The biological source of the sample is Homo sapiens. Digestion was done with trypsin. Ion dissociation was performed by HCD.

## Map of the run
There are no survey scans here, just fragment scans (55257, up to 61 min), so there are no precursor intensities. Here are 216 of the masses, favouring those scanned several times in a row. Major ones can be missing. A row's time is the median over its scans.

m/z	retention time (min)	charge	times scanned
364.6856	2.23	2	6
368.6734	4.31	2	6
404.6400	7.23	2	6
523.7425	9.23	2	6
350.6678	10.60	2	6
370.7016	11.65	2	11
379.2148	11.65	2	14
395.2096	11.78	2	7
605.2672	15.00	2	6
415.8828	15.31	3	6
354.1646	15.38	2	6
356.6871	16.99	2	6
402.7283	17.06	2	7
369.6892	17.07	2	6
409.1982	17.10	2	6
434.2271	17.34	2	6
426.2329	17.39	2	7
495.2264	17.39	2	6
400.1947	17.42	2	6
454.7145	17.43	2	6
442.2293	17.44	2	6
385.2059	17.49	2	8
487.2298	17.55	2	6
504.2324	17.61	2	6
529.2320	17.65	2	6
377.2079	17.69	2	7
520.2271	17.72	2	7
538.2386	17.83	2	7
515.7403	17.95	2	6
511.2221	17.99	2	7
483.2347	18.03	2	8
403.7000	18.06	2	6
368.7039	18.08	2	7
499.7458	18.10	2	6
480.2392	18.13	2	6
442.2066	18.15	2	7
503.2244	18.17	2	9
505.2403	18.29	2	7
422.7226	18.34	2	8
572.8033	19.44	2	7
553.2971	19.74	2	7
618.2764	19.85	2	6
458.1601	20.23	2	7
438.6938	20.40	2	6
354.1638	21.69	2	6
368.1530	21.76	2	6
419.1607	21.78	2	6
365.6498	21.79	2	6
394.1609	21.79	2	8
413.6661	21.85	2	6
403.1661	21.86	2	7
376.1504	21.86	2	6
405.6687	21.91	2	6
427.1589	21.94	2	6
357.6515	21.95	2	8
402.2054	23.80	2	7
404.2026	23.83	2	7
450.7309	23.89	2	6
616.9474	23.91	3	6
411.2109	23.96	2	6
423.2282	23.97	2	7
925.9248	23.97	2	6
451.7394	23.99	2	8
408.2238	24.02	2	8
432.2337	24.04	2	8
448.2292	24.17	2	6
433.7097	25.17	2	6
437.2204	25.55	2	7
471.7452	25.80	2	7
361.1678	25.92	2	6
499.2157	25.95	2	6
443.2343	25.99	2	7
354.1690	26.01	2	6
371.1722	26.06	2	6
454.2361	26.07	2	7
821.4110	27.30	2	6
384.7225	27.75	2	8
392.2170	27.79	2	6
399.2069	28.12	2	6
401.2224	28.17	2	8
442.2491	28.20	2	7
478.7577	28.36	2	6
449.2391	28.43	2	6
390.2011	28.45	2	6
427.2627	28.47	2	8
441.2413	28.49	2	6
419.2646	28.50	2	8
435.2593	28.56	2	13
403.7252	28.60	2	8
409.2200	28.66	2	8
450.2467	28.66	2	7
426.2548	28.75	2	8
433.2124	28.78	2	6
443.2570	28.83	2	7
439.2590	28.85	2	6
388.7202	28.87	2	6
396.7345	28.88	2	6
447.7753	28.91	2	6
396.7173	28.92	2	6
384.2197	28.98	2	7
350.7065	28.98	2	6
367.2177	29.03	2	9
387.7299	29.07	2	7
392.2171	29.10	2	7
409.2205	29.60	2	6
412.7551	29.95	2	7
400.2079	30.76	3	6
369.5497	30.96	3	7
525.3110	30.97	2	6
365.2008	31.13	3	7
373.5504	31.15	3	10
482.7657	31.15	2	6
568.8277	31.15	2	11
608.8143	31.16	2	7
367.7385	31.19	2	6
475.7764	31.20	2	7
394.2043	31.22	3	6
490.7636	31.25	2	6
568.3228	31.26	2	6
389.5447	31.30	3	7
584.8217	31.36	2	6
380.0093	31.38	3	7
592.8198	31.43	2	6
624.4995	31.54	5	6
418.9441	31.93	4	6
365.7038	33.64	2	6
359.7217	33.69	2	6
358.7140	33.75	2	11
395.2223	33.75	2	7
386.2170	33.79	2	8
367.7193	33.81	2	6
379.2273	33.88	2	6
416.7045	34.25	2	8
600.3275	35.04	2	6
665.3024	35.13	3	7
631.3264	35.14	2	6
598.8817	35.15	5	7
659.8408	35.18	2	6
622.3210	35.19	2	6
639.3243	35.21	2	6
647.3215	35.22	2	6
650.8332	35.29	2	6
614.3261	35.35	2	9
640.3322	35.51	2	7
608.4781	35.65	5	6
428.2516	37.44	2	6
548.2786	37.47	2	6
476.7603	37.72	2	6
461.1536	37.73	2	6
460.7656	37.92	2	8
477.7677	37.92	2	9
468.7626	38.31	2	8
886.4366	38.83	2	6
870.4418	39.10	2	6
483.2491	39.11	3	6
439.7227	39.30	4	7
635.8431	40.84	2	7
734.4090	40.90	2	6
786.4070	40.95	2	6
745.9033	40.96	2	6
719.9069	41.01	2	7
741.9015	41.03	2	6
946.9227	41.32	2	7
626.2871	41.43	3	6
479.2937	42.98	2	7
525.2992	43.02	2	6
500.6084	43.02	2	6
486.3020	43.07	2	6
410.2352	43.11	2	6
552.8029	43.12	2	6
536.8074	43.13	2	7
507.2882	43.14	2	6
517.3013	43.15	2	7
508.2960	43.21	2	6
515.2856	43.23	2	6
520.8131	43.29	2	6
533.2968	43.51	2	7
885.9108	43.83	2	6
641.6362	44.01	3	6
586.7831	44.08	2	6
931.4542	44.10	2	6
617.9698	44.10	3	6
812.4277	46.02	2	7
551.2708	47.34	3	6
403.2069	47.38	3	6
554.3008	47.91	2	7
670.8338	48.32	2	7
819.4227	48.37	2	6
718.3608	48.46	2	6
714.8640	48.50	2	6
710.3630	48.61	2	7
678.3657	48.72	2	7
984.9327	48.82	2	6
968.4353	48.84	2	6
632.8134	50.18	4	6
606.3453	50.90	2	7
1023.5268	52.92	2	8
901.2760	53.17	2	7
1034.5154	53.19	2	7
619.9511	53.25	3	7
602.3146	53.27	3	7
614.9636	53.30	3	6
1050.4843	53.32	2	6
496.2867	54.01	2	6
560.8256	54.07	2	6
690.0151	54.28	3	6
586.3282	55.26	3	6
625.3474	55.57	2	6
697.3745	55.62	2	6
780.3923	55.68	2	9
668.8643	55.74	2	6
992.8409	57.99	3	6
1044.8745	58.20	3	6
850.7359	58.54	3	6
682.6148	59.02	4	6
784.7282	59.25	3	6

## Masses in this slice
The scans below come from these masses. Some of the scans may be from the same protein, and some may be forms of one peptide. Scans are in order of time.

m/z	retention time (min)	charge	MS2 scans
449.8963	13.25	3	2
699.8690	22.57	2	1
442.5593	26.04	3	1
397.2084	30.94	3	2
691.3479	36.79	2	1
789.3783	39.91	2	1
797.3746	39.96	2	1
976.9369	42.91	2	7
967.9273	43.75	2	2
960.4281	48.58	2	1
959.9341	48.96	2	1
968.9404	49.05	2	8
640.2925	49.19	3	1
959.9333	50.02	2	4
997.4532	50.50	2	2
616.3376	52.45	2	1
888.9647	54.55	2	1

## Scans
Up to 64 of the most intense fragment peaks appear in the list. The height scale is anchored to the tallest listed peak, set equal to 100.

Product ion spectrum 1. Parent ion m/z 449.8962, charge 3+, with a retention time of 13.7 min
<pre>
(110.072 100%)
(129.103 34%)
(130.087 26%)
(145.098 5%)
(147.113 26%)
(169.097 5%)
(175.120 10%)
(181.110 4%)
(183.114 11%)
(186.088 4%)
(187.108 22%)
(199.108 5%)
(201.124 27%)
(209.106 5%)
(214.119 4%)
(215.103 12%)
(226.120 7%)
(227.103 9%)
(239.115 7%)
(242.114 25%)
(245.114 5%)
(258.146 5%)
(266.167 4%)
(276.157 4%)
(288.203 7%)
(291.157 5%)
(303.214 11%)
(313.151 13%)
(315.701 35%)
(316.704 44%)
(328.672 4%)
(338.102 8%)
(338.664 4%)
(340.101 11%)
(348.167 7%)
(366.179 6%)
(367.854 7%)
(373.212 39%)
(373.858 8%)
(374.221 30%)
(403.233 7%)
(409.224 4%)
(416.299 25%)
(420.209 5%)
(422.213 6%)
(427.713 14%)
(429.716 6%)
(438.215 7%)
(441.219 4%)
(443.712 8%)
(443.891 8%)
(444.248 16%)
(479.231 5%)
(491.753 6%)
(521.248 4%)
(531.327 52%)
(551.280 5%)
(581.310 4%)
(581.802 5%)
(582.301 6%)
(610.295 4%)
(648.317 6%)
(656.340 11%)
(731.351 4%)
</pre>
Marked peaks:
  110.072 immonium H
  129.103 y1-H2O
  130.087 y1-NH3
  147.113 y1
  187.108 y3^2+
  201.124 a2
  258.146 y2-H2O
  276.157 y2
  291.157 y5^2+
  348.167 b3-H2O
  366.179 b3
  373.212 y3
  373.858 y10^3+
  409.224 int(VHTA)
  438.215 int(HTAQ)
  443.712 b8-H2O^2+
  443.891 prec-H2O^3+
  444.248 y4
  479.231 b9-H2O^2+
  491.753 y9^2+
  551.280 y10-H2O^2+
  581.310 y5
  648.317 b6-H2O
Rank 1: EVHTAQTHAPEK
Match confidence: 0.99

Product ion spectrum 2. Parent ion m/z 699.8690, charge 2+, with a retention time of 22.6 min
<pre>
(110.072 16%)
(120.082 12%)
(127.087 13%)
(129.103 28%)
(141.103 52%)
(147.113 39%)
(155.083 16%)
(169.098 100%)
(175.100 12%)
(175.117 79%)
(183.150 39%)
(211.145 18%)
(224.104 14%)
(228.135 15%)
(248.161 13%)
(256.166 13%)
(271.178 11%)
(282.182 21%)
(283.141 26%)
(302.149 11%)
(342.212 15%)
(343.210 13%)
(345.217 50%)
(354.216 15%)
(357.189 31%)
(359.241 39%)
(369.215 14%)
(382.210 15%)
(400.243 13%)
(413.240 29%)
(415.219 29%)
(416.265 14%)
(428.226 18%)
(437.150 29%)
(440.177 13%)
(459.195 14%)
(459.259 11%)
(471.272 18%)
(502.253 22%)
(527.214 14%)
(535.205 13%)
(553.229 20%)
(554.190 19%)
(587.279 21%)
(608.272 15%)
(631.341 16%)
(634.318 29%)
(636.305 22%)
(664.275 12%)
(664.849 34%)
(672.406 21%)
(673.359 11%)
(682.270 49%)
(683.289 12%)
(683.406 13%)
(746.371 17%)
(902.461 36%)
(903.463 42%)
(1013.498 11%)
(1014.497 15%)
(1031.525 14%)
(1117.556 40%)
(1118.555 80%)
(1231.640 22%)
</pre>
Marked peaks:
  129.103 y1-H2O
  141.103 a2
  147.113 y1
  169.098 b2
  248.161 y2
  282.182 b3
  283.141 int(ANP)
  345.217 y3
  369.215 b4
  459.259 y4
  631.341 y6
  746.371 y7
  902.461 y9
  1013.498 y10-NH3
  1117.556 y11
Rank 1: APISQGVDTANPTK
Match confidence: 0.99

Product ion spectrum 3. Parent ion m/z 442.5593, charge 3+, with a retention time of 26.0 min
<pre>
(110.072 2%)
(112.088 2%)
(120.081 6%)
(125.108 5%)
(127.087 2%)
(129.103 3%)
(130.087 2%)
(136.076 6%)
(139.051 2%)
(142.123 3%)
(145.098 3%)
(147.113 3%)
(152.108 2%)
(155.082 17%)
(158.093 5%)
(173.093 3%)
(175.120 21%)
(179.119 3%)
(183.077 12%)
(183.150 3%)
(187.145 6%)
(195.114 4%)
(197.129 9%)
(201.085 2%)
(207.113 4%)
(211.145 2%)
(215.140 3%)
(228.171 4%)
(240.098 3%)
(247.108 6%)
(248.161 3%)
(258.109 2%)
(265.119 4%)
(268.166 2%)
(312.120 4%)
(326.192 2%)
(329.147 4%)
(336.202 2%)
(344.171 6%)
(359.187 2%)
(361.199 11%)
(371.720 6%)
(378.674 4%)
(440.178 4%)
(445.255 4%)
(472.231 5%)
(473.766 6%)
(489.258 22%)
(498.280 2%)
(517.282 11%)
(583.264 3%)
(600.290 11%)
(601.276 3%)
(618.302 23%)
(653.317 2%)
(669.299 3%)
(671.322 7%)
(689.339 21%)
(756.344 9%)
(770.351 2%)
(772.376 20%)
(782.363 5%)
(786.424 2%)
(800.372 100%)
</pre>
Marked peaks:
  112.088 immonium R-NH3
  120.081 immonium F
  136.076 immonium Y
  158.093 y1-NH3
  175.120 y1
  265.119 a2
  336.202 y6^2+
  371.720 y7^2+
  445.255 y8^2+
  473.766 y9^2+
  498.280 y4-NH3
  517.282 y10^2+
Rank 1: EYSGFAGVSRPR
Match confidence: 0.90

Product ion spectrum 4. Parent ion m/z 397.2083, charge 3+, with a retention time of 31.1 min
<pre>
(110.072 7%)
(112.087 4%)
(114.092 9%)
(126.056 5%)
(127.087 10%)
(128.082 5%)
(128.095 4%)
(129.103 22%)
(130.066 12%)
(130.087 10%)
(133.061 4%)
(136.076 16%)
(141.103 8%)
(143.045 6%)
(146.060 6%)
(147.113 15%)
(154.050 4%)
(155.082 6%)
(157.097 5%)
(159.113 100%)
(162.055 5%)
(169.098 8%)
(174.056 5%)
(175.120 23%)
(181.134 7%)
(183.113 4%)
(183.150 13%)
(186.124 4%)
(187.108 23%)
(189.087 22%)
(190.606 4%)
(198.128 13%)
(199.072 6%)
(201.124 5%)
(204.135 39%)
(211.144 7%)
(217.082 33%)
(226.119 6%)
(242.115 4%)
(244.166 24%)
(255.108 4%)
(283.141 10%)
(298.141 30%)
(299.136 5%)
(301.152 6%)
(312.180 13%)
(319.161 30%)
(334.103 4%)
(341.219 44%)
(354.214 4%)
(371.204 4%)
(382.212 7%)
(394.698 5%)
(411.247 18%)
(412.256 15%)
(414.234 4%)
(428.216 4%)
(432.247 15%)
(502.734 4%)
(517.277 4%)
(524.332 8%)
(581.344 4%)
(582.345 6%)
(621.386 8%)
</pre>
Marked peaks:
  127.087 a2
  129.103 y1-H2O
  130.087 y1-NH3
  136.076 immonium Y
  147.113 y1
  155.082 b2
  244.166 y2
  283.141 b3
  341.219 y3
  354.214 a4
  382.212 b4
  412.256 y4
Rank 1: GPQVYTMAPPK at M+1
Match confidence: 0.99

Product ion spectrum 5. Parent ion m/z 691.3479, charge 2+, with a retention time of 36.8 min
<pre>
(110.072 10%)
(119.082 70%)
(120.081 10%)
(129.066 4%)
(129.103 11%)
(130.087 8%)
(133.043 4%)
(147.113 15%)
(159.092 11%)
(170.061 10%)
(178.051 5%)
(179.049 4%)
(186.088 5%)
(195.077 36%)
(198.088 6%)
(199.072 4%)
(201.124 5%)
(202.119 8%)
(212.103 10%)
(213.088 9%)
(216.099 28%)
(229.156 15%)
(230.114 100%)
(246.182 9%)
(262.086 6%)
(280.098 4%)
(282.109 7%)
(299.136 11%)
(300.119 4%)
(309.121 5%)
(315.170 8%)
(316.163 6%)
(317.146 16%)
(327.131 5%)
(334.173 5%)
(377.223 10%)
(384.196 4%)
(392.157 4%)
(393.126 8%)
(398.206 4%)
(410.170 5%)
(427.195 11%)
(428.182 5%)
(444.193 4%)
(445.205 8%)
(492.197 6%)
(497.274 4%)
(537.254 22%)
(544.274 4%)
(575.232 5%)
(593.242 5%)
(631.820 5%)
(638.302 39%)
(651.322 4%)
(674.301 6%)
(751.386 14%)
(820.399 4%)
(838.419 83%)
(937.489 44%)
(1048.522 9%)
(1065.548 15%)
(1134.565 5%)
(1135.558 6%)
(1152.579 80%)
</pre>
Marked peaks:
  129.103 y1-H2O
  130.087 y1-NH3
  133.043 immonium C(cam)
  147.113 y1
  198.088 int(QS-H2O)
  201.124 int(SI)
  202.119 a2
  212.103 b2-H2O
  213.088 b2-NH3
  216.099 int(QS)
  229.156 y2-NH3
  230.114 b2
  246.182 y2
  262.086 int(TC(+57.02))
  299.136 b3-H2O
  300.119 b3-NH3
  315.170 int(SQV)
  317.146 b3
  377.223 y3
  393.126 int(TC(+57.02)M)
  427.195 b4-H2O
  428.182 b4-NH3
  445.205 b4
  492.197 int(TC(+57.02)MV)
  537.254 y4
  544.274 b5
  631.820 y11-H2O^2+
  638.302 y5
  751.386 y6
  838.419 y7
  937.489 y8
  1048.522 y9-NH3
  1065.548 y9
  1134.565 y10-H2O
  1135.558 y10-NH3
  1152.579 y10
Rank 1: TQSQVSITC(+57.02)MVK
Match confidence: 0.99

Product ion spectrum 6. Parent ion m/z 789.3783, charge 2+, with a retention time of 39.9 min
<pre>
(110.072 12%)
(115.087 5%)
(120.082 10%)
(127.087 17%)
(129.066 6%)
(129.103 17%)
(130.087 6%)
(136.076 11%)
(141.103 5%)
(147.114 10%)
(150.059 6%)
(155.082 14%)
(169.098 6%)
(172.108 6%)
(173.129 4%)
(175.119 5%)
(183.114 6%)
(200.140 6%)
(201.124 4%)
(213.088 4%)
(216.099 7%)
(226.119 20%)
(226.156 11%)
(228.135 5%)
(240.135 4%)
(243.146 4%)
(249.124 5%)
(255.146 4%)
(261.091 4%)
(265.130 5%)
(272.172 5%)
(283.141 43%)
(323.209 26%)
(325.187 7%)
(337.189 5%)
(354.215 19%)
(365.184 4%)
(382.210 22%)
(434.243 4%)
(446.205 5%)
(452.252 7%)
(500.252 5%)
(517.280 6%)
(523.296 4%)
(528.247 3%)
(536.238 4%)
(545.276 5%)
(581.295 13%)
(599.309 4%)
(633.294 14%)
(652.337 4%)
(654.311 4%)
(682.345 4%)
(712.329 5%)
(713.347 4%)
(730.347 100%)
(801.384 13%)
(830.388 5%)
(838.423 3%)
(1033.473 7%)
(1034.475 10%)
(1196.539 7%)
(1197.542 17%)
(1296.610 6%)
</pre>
Marked peaks:
  127.087 a2
  136.076 immonium Y
  141.103 int(AP-CO)
  150.059 y1
  155.082 b2
  169.098 int(AP)
  200.140 int(QV-CO)
  226.119 int(PQ)
  226.156 int(PK)
  228.135 int(QV)
  255.146 a3
  261.091 y2-H2O
  265.130 b3-H2O
  283.141 b3
  323.209 int(PPK)
  325.187 int(PQV)
  354.215 a4
  365.184 b4-NH3
  382.210 b4
  452.252 int(PPKE)
  517.280 a5
  528.247 b5-NH3
  536.238 y4
  545.276 b5
  581.295 int(PPKEE)
  633.294 y5
  712.329 y12^2+
  730.347 y6
  801.384 y7
  830.388 b8-H2O
  1033.473 y9
  1196.539 y10
Rank 1: GPQVYTMAPPKEEM
Match confidence: 0.99

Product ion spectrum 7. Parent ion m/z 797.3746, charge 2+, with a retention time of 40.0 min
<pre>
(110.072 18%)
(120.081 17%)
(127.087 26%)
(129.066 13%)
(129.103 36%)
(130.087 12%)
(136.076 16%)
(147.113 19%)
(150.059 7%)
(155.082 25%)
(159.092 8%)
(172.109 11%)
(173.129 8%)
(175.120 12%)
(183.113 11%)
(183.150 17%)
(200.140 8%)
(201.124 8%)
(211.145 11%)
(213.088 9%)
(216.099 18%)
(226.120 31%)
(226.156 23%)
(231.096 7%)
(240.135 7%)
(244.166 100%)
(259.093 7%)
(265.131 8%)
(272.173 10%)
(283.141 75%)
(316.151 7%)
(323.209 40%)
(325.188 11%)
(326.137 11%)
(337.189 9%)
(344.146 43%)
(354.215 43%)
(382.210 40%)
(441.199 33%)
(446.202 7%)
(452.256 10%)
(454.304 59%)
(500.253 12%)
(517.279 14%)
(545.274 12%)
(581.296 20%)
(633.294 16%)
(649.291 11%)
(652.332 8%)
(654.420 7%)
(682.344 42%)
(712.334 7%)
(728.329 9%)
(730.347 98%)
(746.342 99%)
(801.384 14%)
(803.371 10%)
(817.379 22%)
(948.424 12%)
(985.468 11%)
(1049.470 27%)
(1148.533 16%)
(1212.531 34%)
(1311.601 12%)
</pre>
Relative to scan 6, this peptide measures about 15.99 Da heavier. Shared peaks include that scan's b2, b3, b4, b5, y1, y5, y6 and y7. Moved by the same mass: that scan's y9 to 1049.470, y10 to 1212.531.
Marked peaks:
  127.087 a2
  136.076 immonium Y
  150.059 y1
  155.082 b2
  265.131 b3-H2O
  283.141 b3
  323.209 int(PPK)
  325.188 int(PQV)
  354.215 a4
  382.210 b4
  517.279 a5
  545.274 b5
  581.296 int(PPKEE)
  633.294 y5
  712.334 y6-H2O
  730.347 y6
  801.384 y7
  948.424 y8
  985.468 y9-CH4SO
  1049.470 y9
  1148.533 y10-CH4SO
  1212.531 y10
  1311.601 y11
Rank 1: GPQVYTM(+15.99)APPKEEM
Match confidence: 0.90
Alternatives: GPQVYTMAP(+15.99)PKEEM - 0.10

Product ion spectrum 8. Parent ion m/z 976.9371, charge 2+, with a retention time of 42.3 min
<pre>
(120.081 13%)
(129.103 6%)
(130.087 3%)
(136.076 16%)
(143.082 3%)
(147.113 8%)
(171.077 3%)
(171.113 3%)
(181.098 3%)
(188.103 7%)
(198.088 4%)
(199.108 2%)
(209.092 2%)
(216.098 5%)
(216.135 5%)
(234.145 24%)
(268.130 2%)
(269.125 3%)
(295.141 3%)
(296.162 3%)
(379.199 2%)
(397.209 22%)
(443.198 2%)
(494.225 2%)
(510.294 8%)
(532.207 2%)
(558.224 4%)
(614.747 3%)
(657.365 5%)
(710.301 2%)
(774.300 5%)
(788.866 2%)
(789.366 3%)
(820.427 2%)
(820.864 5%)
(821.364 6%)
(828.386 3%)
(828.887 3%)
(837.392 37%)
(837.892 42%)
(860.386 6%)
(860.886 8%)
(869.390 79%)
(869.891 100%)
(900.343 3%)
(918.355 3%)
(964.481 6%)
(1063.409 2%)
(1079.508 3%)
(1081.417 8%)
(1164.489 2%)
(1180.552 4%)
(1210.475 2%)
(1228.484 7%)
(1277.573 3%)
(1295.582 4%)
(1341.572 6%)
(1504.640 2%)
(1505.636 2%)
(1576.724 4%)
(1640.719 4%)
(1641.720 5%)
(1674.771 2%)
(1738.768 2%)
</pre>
Marked peaks:
  120.081 immonium F
  129.103 y1-H2O
  130.087 y1-NH3
  136.076 immonium Y
  147.113 y1
  171.113 int(TP-CO)
  181.098 int(TP-H2O)
  188.103 a2
  198.088 b2-H2O
  199.108 int(TP)
  216.098 b2
  216.135 y2-H2O
  234.145 y2
  295.141 b3-H2O
  296.162 int(TPP)
  379.199 y3-H2O
  397.209 y3
  443.198 int(PPTM(+15.99))
  494.225 b5-NH3
  510.294 y4
  558.224 int(PPTM(+15.99)D)
  657.365 y5
  788.866 y14-CH4SO^2+
  789.366 y14-CH4SO^2+ M+1
  820.427 y6
  820.864 y14^2+
  821.364 y14^2+ M+1
  837.392 y15-CH4SO^2+
  837.892 y15-CH4SO^2+ M+1
  860.386 y15-H2O^2+
  860.886 y15-H2O^2+ M+1
  869.390 y15^2+
  869.891 y15^2+ M+1
  964.481 y8
  1079.508 y9
  1180.552 y10
  1277.573 y11-H2O
  1295.582 y11
  1576.724 y14-CH4SO
  1640.719 y14
  1641.720 y14 M+1
Rank 1: NTPPTM(+15.99)DTDGSYFLYSK
Match confidence: 0.99

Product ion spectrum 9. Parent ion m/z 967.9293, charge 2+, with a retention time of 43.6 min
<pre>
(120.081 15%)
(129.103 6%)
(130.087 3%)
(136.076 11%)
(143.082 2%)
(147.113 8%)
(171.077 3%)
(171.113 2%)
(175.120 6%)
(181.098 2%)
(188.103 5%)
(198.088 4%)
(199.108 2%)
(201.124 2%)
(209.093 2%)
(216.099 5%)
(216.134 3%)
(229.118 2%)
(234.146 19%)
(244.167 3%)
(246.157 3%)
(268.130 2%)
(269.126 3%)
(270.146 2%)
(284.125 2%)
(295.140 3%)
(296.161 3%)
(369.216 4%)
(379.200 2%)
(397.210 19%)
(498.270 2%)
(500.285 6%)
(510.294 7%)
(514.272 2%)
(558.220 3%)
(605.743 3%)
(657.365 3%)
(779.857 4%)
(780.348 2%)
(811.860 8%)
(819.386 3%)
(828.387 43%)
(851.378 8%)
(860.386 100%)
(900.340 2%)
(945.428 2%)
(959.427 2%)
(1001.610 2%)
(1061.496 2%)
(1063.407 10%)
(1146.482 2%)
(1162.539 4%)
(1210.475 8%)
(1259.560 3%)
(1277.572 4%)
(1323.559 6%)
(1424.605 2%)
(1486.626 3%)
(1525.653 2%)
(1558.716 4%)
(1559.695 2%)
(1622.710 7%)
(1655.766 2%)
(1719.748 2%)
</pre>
Marked peaks:
  120.081 immonium F
  129.103 y1-H2O
  130.087 y1-NH3
  136.076 immonium Y
  147.113 y1
  171.113 int(TP-CO)
  181.098 int(TP-H2O)
  188.103 a2
  198.088 b2-H2O
  199.108 int(TP)
  216.099 b2
  216.134 y2-H2O
  234.146 y2
  295.140 b3-H2O
  296.161 int(TPP)
  379.200 y3-H2O
  397.210 y3
  510.294 y4
  657.365 y5
  779.857 y14-CH4SO^2+
  811.860 y14^2+
  828.387 y15-CH4SO^2+
  851.378 y15-H2O^2+
  860.386 y15^2+
  959.427 prec-NH3^2+
  1061.496 y9
  1162.539 y10
  1259.560 y11-H2O
  1277.572 y11
  1424.605 y12
  1525.653 y13
  1558.716 y14-CH4SO
  1622.710 y14
  1655.766 y15-CH4SO
  1719.748 y15
Rank 1: NTPPTM(+15.99)DTDGS(-18.01)YFLYSK
Match confidence: 0.40
Alternatives: NTPPTM(+15.99)DTD(-18.01)GSYFLYSK - 0.40; NTPPTM(+15.99)DT(-18.01)DGSYFLYSK - 0.05; another sequence or form - 0.15

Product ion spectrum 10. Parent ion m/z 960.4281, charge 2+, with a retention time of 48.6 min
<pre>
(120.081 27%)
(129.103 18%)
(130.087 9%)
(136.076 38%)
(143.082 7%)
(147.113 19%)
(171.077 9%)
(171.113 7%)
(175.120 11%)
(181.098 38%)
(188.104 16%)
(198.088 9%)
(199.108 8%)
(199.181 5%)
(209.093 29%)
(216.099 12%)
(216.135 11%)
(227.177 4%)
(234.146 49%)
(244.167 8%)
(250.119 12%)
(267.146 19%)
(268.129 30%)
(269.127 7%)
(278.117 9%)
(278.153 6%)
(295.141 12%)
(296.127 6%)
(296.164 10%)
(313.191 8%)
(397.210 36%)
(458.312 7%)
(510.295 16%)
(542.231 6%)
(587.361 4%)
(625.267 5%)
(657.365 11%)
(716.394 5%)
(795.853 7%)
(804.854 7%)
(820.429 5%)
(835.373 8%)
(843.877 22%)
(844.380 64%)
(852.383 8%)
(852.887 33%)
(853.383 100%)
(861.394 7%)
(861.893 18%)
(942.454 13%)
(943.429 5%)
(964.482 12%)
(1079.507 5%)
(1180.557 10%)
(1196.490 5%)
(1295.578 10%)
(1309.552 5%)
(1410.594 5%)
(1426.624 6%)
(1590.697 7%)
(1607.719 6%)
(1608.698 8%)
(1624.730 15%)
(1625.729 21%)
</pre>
Marked peaks: no assignments
Rank 1: unidentified

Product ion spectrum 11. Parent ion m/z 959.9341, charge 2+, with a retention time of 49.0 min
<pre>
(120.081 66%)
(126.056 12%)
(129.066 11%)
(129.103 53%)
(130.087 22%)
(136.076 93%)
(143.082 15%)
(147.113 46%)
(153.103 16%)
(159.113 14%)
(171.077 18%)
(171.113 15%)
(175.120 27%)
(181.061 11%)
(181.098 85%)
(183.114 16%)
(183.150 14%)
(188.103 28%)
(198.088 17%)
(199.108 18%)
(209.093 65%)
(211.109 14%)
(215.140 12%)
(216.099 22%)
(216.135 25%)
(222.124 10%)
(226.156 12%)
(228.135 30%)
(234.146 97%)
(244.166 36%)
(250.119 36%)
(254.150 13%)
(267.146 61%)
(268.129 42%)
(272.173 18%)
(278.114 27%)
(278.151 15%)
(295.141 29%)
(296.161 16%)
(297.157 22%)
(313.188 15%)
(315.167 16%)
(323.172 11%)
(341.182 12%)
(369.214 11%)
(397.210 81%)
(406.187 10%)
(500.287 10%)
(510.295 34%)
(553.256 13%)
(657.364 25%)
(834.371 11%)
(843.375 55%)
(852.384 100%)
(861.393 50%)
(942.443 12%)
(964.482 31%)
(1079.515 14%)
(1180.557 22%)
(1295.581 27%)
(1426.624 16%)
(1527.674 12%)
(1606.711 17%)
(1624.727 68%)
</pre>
Relative to scan 8, the neutral mass is about 34.01 Da lighter. Shared peaks include that scan's y2, y3, y4, y5, y8, y9, y10 and y11.
Marked peaks:
  120.081 immonium F
  129.103 y1-H2O
  130.087 y1-NH3
  136.076 immonium Y
  147.113 y1
  153.103 int(T(-18.01)P-CO)
  171.113 int(PT-CO)
  181.061 b2-NH3
  181.098 int(T(-18.01)P)
  198.088 b2
  199.108 int(PT)
  216.135 y2-H2O
  234.146 y2
  267.146 a3
  278.114 b3-NH3
  278.151 int(T(-18.01)PP)
  295.141 b3
  296.161 int(PPT)
  397.210 y3
  510.295 y4
  657.364 y5
  852.384 y15-H2O^2+
  861.393 y15^2+
  964.482 y8
  1079.515 y9
  1180.557 y10
  1295.581 y11
  1426.624 y12
  1527.674 y13
  1606.711 y14-H2O
  1624.727 y14
Rank 1: NT(-18.01)PPTMDTDGSYFLYSK
Match confidence: 0.70
Alternatives: NTPPT(-18.01)MDTDGSYFLYSK - 0.10; another sequence or form - 0.20

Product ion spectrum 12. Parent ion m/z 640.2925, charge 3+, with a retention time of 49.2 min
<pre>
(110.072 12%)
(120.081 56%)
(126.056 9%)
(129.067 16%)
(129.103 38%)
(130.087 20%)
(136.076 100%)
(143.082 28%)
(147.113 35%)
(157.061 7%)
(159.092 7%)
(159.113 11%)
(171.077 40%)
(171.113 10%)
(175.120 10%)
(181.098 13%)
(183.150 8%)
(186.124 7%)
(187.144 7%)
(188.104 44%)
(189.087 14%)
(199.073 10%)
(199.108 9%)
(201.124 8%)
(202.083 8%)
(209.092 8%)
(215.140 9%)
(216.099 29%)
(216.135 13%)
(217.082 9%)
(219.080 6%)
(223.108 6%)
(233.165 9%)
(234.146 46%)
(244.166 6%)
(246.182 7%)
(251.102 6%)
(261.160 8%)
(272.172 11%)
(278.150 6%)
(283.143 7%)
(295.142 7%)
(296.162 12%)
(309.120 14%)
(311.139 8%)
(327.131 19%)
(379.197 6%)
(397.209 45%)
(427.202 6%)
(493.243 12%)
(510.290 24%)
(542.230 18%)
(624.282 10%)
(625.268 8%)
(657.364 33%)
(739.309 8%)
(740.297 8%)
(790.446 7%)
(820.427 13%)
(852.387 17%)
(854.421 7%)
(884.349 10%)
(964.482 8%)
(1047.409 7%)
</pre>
Marked peaks:
  120.081 immonium F
  129.103 y1-H2O
  130.087 y1-NH3
  136.076 immonium Y
  147.113 y1
  188.104 a2
  189.087 int(TD-CO)
  199.073 b2-NH3
  199.108 y3^2+
  216.099 b2
  216.135 y2-H2O
  217.082 int(TD)
  223.108 int(SY-CO)
  233.165 int(FL-CO)
  234.146 y2
  251.102 int(SY)
  261.160 int(FL)
  278.150 int(TPP-H2O)
  283.143 int(YF-CO)
  295.142 b3-H2O
  296.162 int(TPP)
  311.139 int(YF)
  379.197 y3-H2O
  397.209 y3
  427.202 int(PPTM)
  493.243 b5-H2O
  510.290 y4
  624.282 b6-H2O
  625.268 b6-NH3
  657.364 y5
  739.309 b7
  820.427 y6
  852.387 y15^2+
  964.482 y8
Rank 1: NTPPTMD(-18.01)TDGSYFLYSK
Match confidence: 0.35
Alternatives: NTPPTMDT(-18.01)DGSYFLYSK - 0.20; NTPPTMDTD(-18.01)GSYFLYSK - 0.20; NTPPT(-18.01)MDTDGSYFLYSK - 0.10; another sequence or form - 0.15

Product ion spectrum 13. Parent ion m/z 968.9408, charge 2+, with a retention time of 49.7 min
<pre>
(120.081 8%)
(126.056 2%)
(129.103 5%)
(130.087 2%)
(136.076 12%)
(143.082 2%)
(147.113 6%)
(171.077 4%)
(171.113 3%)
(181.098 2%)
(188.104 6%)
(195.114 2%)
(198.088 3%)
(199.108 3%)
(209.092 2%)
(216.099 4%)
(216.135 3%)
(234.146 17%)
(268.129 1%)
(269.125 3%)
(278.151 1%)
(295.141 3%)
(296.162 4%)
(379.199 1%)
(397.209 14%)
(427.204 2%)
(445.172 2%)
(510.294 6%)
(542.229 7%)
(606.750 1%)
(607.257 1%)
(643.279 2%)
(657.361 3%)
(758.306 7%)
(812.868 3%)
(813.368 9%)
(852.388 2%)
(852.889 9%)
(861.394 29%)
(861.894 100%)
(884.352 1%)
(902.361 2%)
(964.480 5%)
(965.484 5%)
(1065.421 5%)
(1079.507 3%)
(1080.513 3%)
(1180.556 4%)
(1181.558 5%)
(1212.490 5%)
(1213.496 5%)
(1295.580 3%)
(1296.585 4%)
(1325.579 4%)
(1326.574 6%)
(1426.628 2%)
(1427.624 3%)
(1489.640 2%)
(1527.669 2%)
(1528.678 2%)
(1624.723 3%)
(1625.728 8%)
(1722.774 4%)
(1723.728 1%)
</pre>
Against scan 8, this peptide measures about 15.99 Da lighter. Recurring here: scan 8's y2, y3, y4, y5, y8, y9, y10 and y11. Shifted by that mass, divided by the ion's charge: that scan's y14 to 1624.723, y14^2+ to 812.868, y15^2+ to 861.394.
Marked peaks:
  120.081 immonium F
  129.103 y1-H2O
  130.087 y1-NH3
  136.076 immonium Y
  147.113 y1
  188.104 a2
  198.088 b2-H2O
  216.099 b2
  216.135 y2-H2O
  234.146 y2
  278.151 int(TPP-H2O)
  295.141 b3-H2O
  296.162 int(TPP)
  379.199 y3-H2O
  397.209 y3
  427.204 int(PPTM)
  510.294 y4
  542.229 int(PPTMD)
  643.279 int(PPTMDT)
  657.361 y5
  812.868 y14^2+
  852.388 y15-H2O^2+
  861.394 y15^2+
  964.480 y8
  965.484 y8 M+1
  1079.507 y9
  1080.513 y9 M+1
  1180.556 y10
  1181.558 y10 M+1
  1295.580 y11
  1296.585 y11 M+1
  1426.628 y12
  1427.624 y12 M+1
  1527.669 y13
  1528.678 y13 M+1
  1624.723 y14
Rank 1: NTPPTMDTDGSYFLYSK
Match confidence: 0.99

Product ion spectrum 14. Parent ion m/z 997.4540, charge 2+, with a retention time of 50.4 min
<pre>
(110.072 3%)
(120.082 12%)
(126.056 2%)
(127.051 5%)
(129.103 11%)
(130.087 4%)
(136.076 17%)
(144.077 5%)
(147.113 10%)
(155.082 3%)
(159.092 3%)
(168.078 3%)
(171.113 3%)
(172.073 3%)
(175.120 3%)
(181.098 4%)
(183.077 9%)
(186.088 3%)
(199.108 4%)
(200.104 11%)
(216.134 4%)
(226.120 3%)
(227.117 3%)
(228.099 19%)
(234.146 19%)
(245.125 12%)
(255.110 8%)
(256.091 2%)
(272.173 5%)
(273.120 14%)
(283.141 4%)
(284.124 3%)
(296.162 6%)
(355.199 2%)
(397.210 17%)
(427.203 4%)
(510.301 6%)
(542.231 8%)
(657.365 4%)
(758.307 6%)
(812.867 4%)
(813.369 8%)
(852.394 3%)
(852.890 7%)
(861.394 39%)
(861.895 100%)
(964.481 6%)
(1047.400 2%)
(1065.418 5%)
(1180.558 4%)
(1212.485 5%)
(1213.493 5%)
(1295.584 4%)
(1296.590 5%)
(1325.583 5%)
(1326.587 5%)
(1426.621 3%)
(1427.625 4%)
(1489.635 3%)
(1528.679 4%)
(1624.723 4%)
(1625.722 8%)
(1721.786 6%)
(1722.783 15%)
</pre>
Compared with scan 13, this peptide measures about 57.03 Da heavier. Shared peaks include scan 13's y5, y8, y10, y11, y12, y14, y14^2+ and y15^2+. Shifted by that mass: that scan's b2 to 273.120.
Marked peaks:
  120.082 immonium F
  129.103 y1-H2O
  130.087 y1-NH3
  136.076 immonium Y
  144.077 a1
  147.113 y1
  171.113 int(TP-CO)
  172.073 b1
  181.098 int(TP-H2O)
  199.108 int(TP)
  216.134 y2-H2O
  234.146 y2
  245.125 a2
  255.110 b2-H2O
  256.091 b2-NH3
  273.120 b2
  296.162 int(TPP)
  397.210 y3
  427.203 int(PPTM)
  542.231 int(PPTMD)
  657.365 y5
  812.867 y14^2+
  852.394 y15-H2O^2+
  861.394 y15^2+
  964.481 y8
  1180.558 y10
  1295.584 y11
  1296.590 y11 M+1
  1426.621 y12
  1427.625 y12 M+1
  1624.723 y14
  1625.722 y14 M+1
  1721.786 y15
Rank 1: (+57.02)-NTPPTMDTDGSYFLYSK
Match confidence: 0.85
Alternatives: another sequence or form - 0.15

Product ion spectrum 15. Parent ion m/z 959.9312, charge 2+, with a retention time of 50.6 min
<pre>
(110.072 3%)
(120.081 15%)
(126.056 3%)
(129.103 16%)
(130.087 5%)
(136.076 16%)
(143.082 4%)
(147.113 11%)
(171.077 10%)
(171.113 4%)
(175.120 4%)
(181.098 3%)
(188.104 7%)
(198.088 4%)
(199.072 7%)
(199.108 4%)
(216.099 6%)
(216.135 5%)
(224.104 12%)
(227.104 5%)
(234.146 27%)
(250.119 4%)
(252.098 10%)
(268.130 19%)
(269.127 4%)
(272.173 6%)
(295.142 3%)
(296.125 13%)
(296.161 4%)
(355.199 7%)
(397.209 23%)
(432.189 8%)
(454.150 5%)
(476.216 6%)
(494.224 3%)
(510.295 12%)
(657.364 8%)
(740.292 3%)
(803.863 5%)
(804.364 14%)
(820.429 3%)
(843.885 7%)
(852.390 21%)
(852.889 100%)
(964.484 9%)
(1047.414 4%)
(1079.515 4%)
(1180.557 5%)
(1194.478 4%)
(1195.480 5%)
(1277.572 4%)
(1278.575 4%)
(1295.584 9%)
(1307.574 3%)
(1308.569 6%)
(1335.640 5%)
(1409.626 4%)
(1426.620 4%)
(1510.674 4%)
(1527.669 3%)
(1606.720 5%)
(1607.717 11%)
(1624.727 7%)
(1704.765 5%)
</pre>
Marked peaks: no assignments
Rank 1: unassigned

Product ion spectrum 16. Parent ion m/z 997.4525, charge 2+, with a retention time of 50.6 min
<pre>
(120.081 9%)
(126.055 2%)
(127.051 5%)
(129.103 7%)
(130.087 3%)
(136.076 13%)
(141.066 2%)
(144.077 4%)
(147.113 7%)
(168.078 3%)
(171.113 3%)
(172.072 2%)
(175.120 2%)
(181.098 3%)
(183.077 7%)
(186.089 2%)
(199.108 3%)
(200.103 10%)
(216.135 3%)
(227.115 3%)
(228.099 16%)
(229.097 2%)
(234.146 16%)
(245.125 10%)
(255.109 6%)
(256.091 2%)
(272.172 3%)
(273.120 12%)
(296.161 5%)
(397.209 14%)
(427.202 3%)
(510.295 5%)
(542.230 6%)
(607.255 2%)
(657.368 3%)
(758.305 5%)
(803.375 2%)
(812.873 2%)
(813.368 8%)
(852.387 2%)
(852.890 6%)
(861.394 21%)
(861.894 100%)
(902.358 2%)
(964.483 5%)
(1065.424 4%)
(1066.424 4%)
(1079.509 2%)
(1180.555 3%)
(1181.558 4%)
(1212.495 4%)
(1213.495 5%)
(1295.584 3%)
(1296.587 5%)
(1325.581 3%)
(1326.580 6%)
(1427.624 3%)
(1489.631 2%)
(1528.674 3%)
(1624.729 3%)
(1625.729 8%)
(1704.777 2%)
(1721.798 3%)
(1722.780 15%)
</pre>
Same precursor as scan 14 and at about the same time. Recurring here: scan 14's y3, y5, y8, y10, y11, y14, y14^2+ and y15^2+.
Marked peaks:
  120.081 immonium F
  129.103 y1-H2O
  130.087 y1-NH3
  136.076 immonium Y
  144.077 a1
  147.113 y1
  172.072 b1
  216.135 y2-H2O
  234.146 y2
  245.125 a2
  255.109 b2-H2O
  256.091 b2-NH3
  273.120 b2
  296.161 int(TPP)
  397.209 y3
  427.202 int(PPTM)
  510.295 y4
  542.230 int(PPTMD)
  657.368 y5
  812.873 y14^2+
  852.387 y15-H2O^2+
  861.394 y15^2+
  964.483 y8
  1079.509 y9
  1180.555 y10
  1181.558 y10 M+1
  1295.584 y11
  1624.729 y14
Rank 1: (+57.02)-NTPPTMDTDGSYFLYSK
Match confidence: 0.85
Alternatives: another sequence or form - 0.15

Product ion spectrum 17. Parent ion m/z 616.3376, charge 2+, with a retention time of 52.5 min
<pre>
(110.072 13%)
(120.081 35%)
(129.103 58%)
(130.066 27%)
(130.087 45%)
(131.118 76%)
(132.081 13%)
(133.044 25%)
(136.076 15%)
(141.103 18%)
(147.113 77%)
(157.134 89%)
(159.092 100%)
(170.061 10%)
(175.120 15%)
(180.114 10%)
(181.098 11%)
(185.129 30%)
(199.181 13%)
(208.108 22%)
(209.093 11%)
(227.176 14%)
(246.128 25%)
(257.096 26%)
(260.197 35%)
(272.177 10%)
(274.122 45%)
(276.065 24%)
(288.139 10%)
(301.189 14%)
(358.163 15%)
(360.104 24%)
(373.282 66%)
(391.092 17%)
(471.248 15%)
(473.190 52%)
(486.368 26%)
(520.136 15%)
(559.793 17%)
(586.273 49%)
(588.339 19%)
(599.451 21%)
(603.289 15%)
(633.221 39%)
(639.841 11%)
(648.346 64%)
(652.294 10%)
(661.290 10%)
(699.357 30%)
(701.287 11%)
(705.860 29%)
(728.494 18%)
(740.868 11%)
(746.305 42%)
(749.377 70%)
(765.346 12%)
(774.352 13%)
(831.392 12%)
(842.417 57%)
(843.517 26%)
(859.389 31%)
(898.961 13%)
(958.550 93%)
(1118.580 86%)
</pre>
Marked peaks:
  129.103 y1-H2O
  130.087 y1-NH3
  133.044 immonium C(cam)
  147.113 y1
  246.128 a2
  260.197 y2
  274.122 b2
  358.163 int(DEL)
  360.104 int(DDE)
  373.282 y3
  391.092 int(C(+57.02)DD)
  471.248 int(DELI)
  473.190 int(DDEL)
  486.368 y4
  520.136 int(C(+57.02)DDE)
  559.793 y9^2+
  599.451 y5
  633.221 b5
  728.494 y6
  746.305 b6
  831.392 a7
  843.517 y7
  859.389 b7
  958.550 y8
  1118.580 y9
Rank 1: IC(+57.02)DDELILIK
Match confidence: 0.99

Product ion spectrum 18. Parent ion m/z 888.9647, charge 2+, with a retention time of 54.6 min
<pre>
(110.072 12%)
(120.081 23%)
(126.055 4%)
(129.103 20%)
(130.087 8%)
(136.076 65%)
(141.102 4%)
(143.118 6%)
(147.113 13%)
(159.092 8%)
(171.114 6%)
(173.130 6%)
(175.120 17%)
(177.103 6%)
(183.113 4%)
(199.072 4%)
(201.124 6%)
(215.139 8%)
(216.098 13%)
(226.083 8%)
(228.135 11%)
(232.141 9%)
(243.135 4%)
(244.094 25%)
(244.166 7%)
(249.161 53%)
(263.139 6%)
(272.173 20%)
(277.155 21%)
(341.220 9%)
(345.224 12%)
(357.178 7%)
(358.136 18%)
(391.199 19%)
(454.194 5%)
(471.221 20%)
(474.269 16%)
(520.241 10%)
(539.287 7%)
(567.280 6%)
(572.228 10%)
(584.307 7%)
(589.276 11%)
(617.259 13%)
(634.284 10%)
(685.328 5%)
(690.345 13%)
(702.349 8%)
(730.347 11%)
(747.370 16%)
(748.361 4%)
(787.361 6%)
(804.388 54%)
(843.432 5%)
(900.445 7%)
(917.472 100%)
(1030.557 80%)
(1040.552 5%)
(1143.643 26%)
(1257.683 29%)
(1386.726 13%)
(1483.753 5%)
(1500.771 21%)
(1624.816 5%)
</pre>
Marked peaks: no assignments
Rank 1: none found

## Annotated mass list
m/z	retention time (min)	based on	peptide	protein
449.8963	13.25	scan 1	EVHTAQTHAPEK	-
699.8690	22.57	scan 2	APISQGVDTANPTK	-
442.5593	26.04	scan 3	EYSGFAGVSRPR	BCLAF1
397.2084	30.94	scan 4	GPQVYTMAPPK at M+1	-
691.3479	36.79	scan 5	TQSQVSITC(+57.02)MVK	-
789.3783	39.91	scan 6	GPQVYTMAPPKEEM	-
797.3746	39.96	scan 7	GPQVYTM(+15.99)APPKEEM (site uncertain)	-
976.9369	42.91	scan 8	NTPPTM(+15.99)DTDGSYFLYSK	-
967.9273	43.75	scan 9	NTPPTM(+15.99)DTDGS(-18.01)YFLYSK (site uncertain)	-
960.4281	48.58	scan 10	no label	-
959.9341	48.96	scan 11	NT(-18.01)PPTMDTDGSYFLYSK (uncertain)	-
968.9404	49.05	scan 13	NTPPTMDTDGSYFLYSK	-
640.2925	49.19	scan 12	NTPPTMD(-18.01)TDGSYFLYSK (site uncertain)	-
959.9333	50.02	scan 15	no label	-
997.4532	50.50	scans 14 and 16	(+57.02)-NTPPTMDTDGSYFLYSK	-
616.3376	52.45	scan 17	IC(+57.02)DDELILIK	TCP1
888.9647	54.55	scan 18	no label	-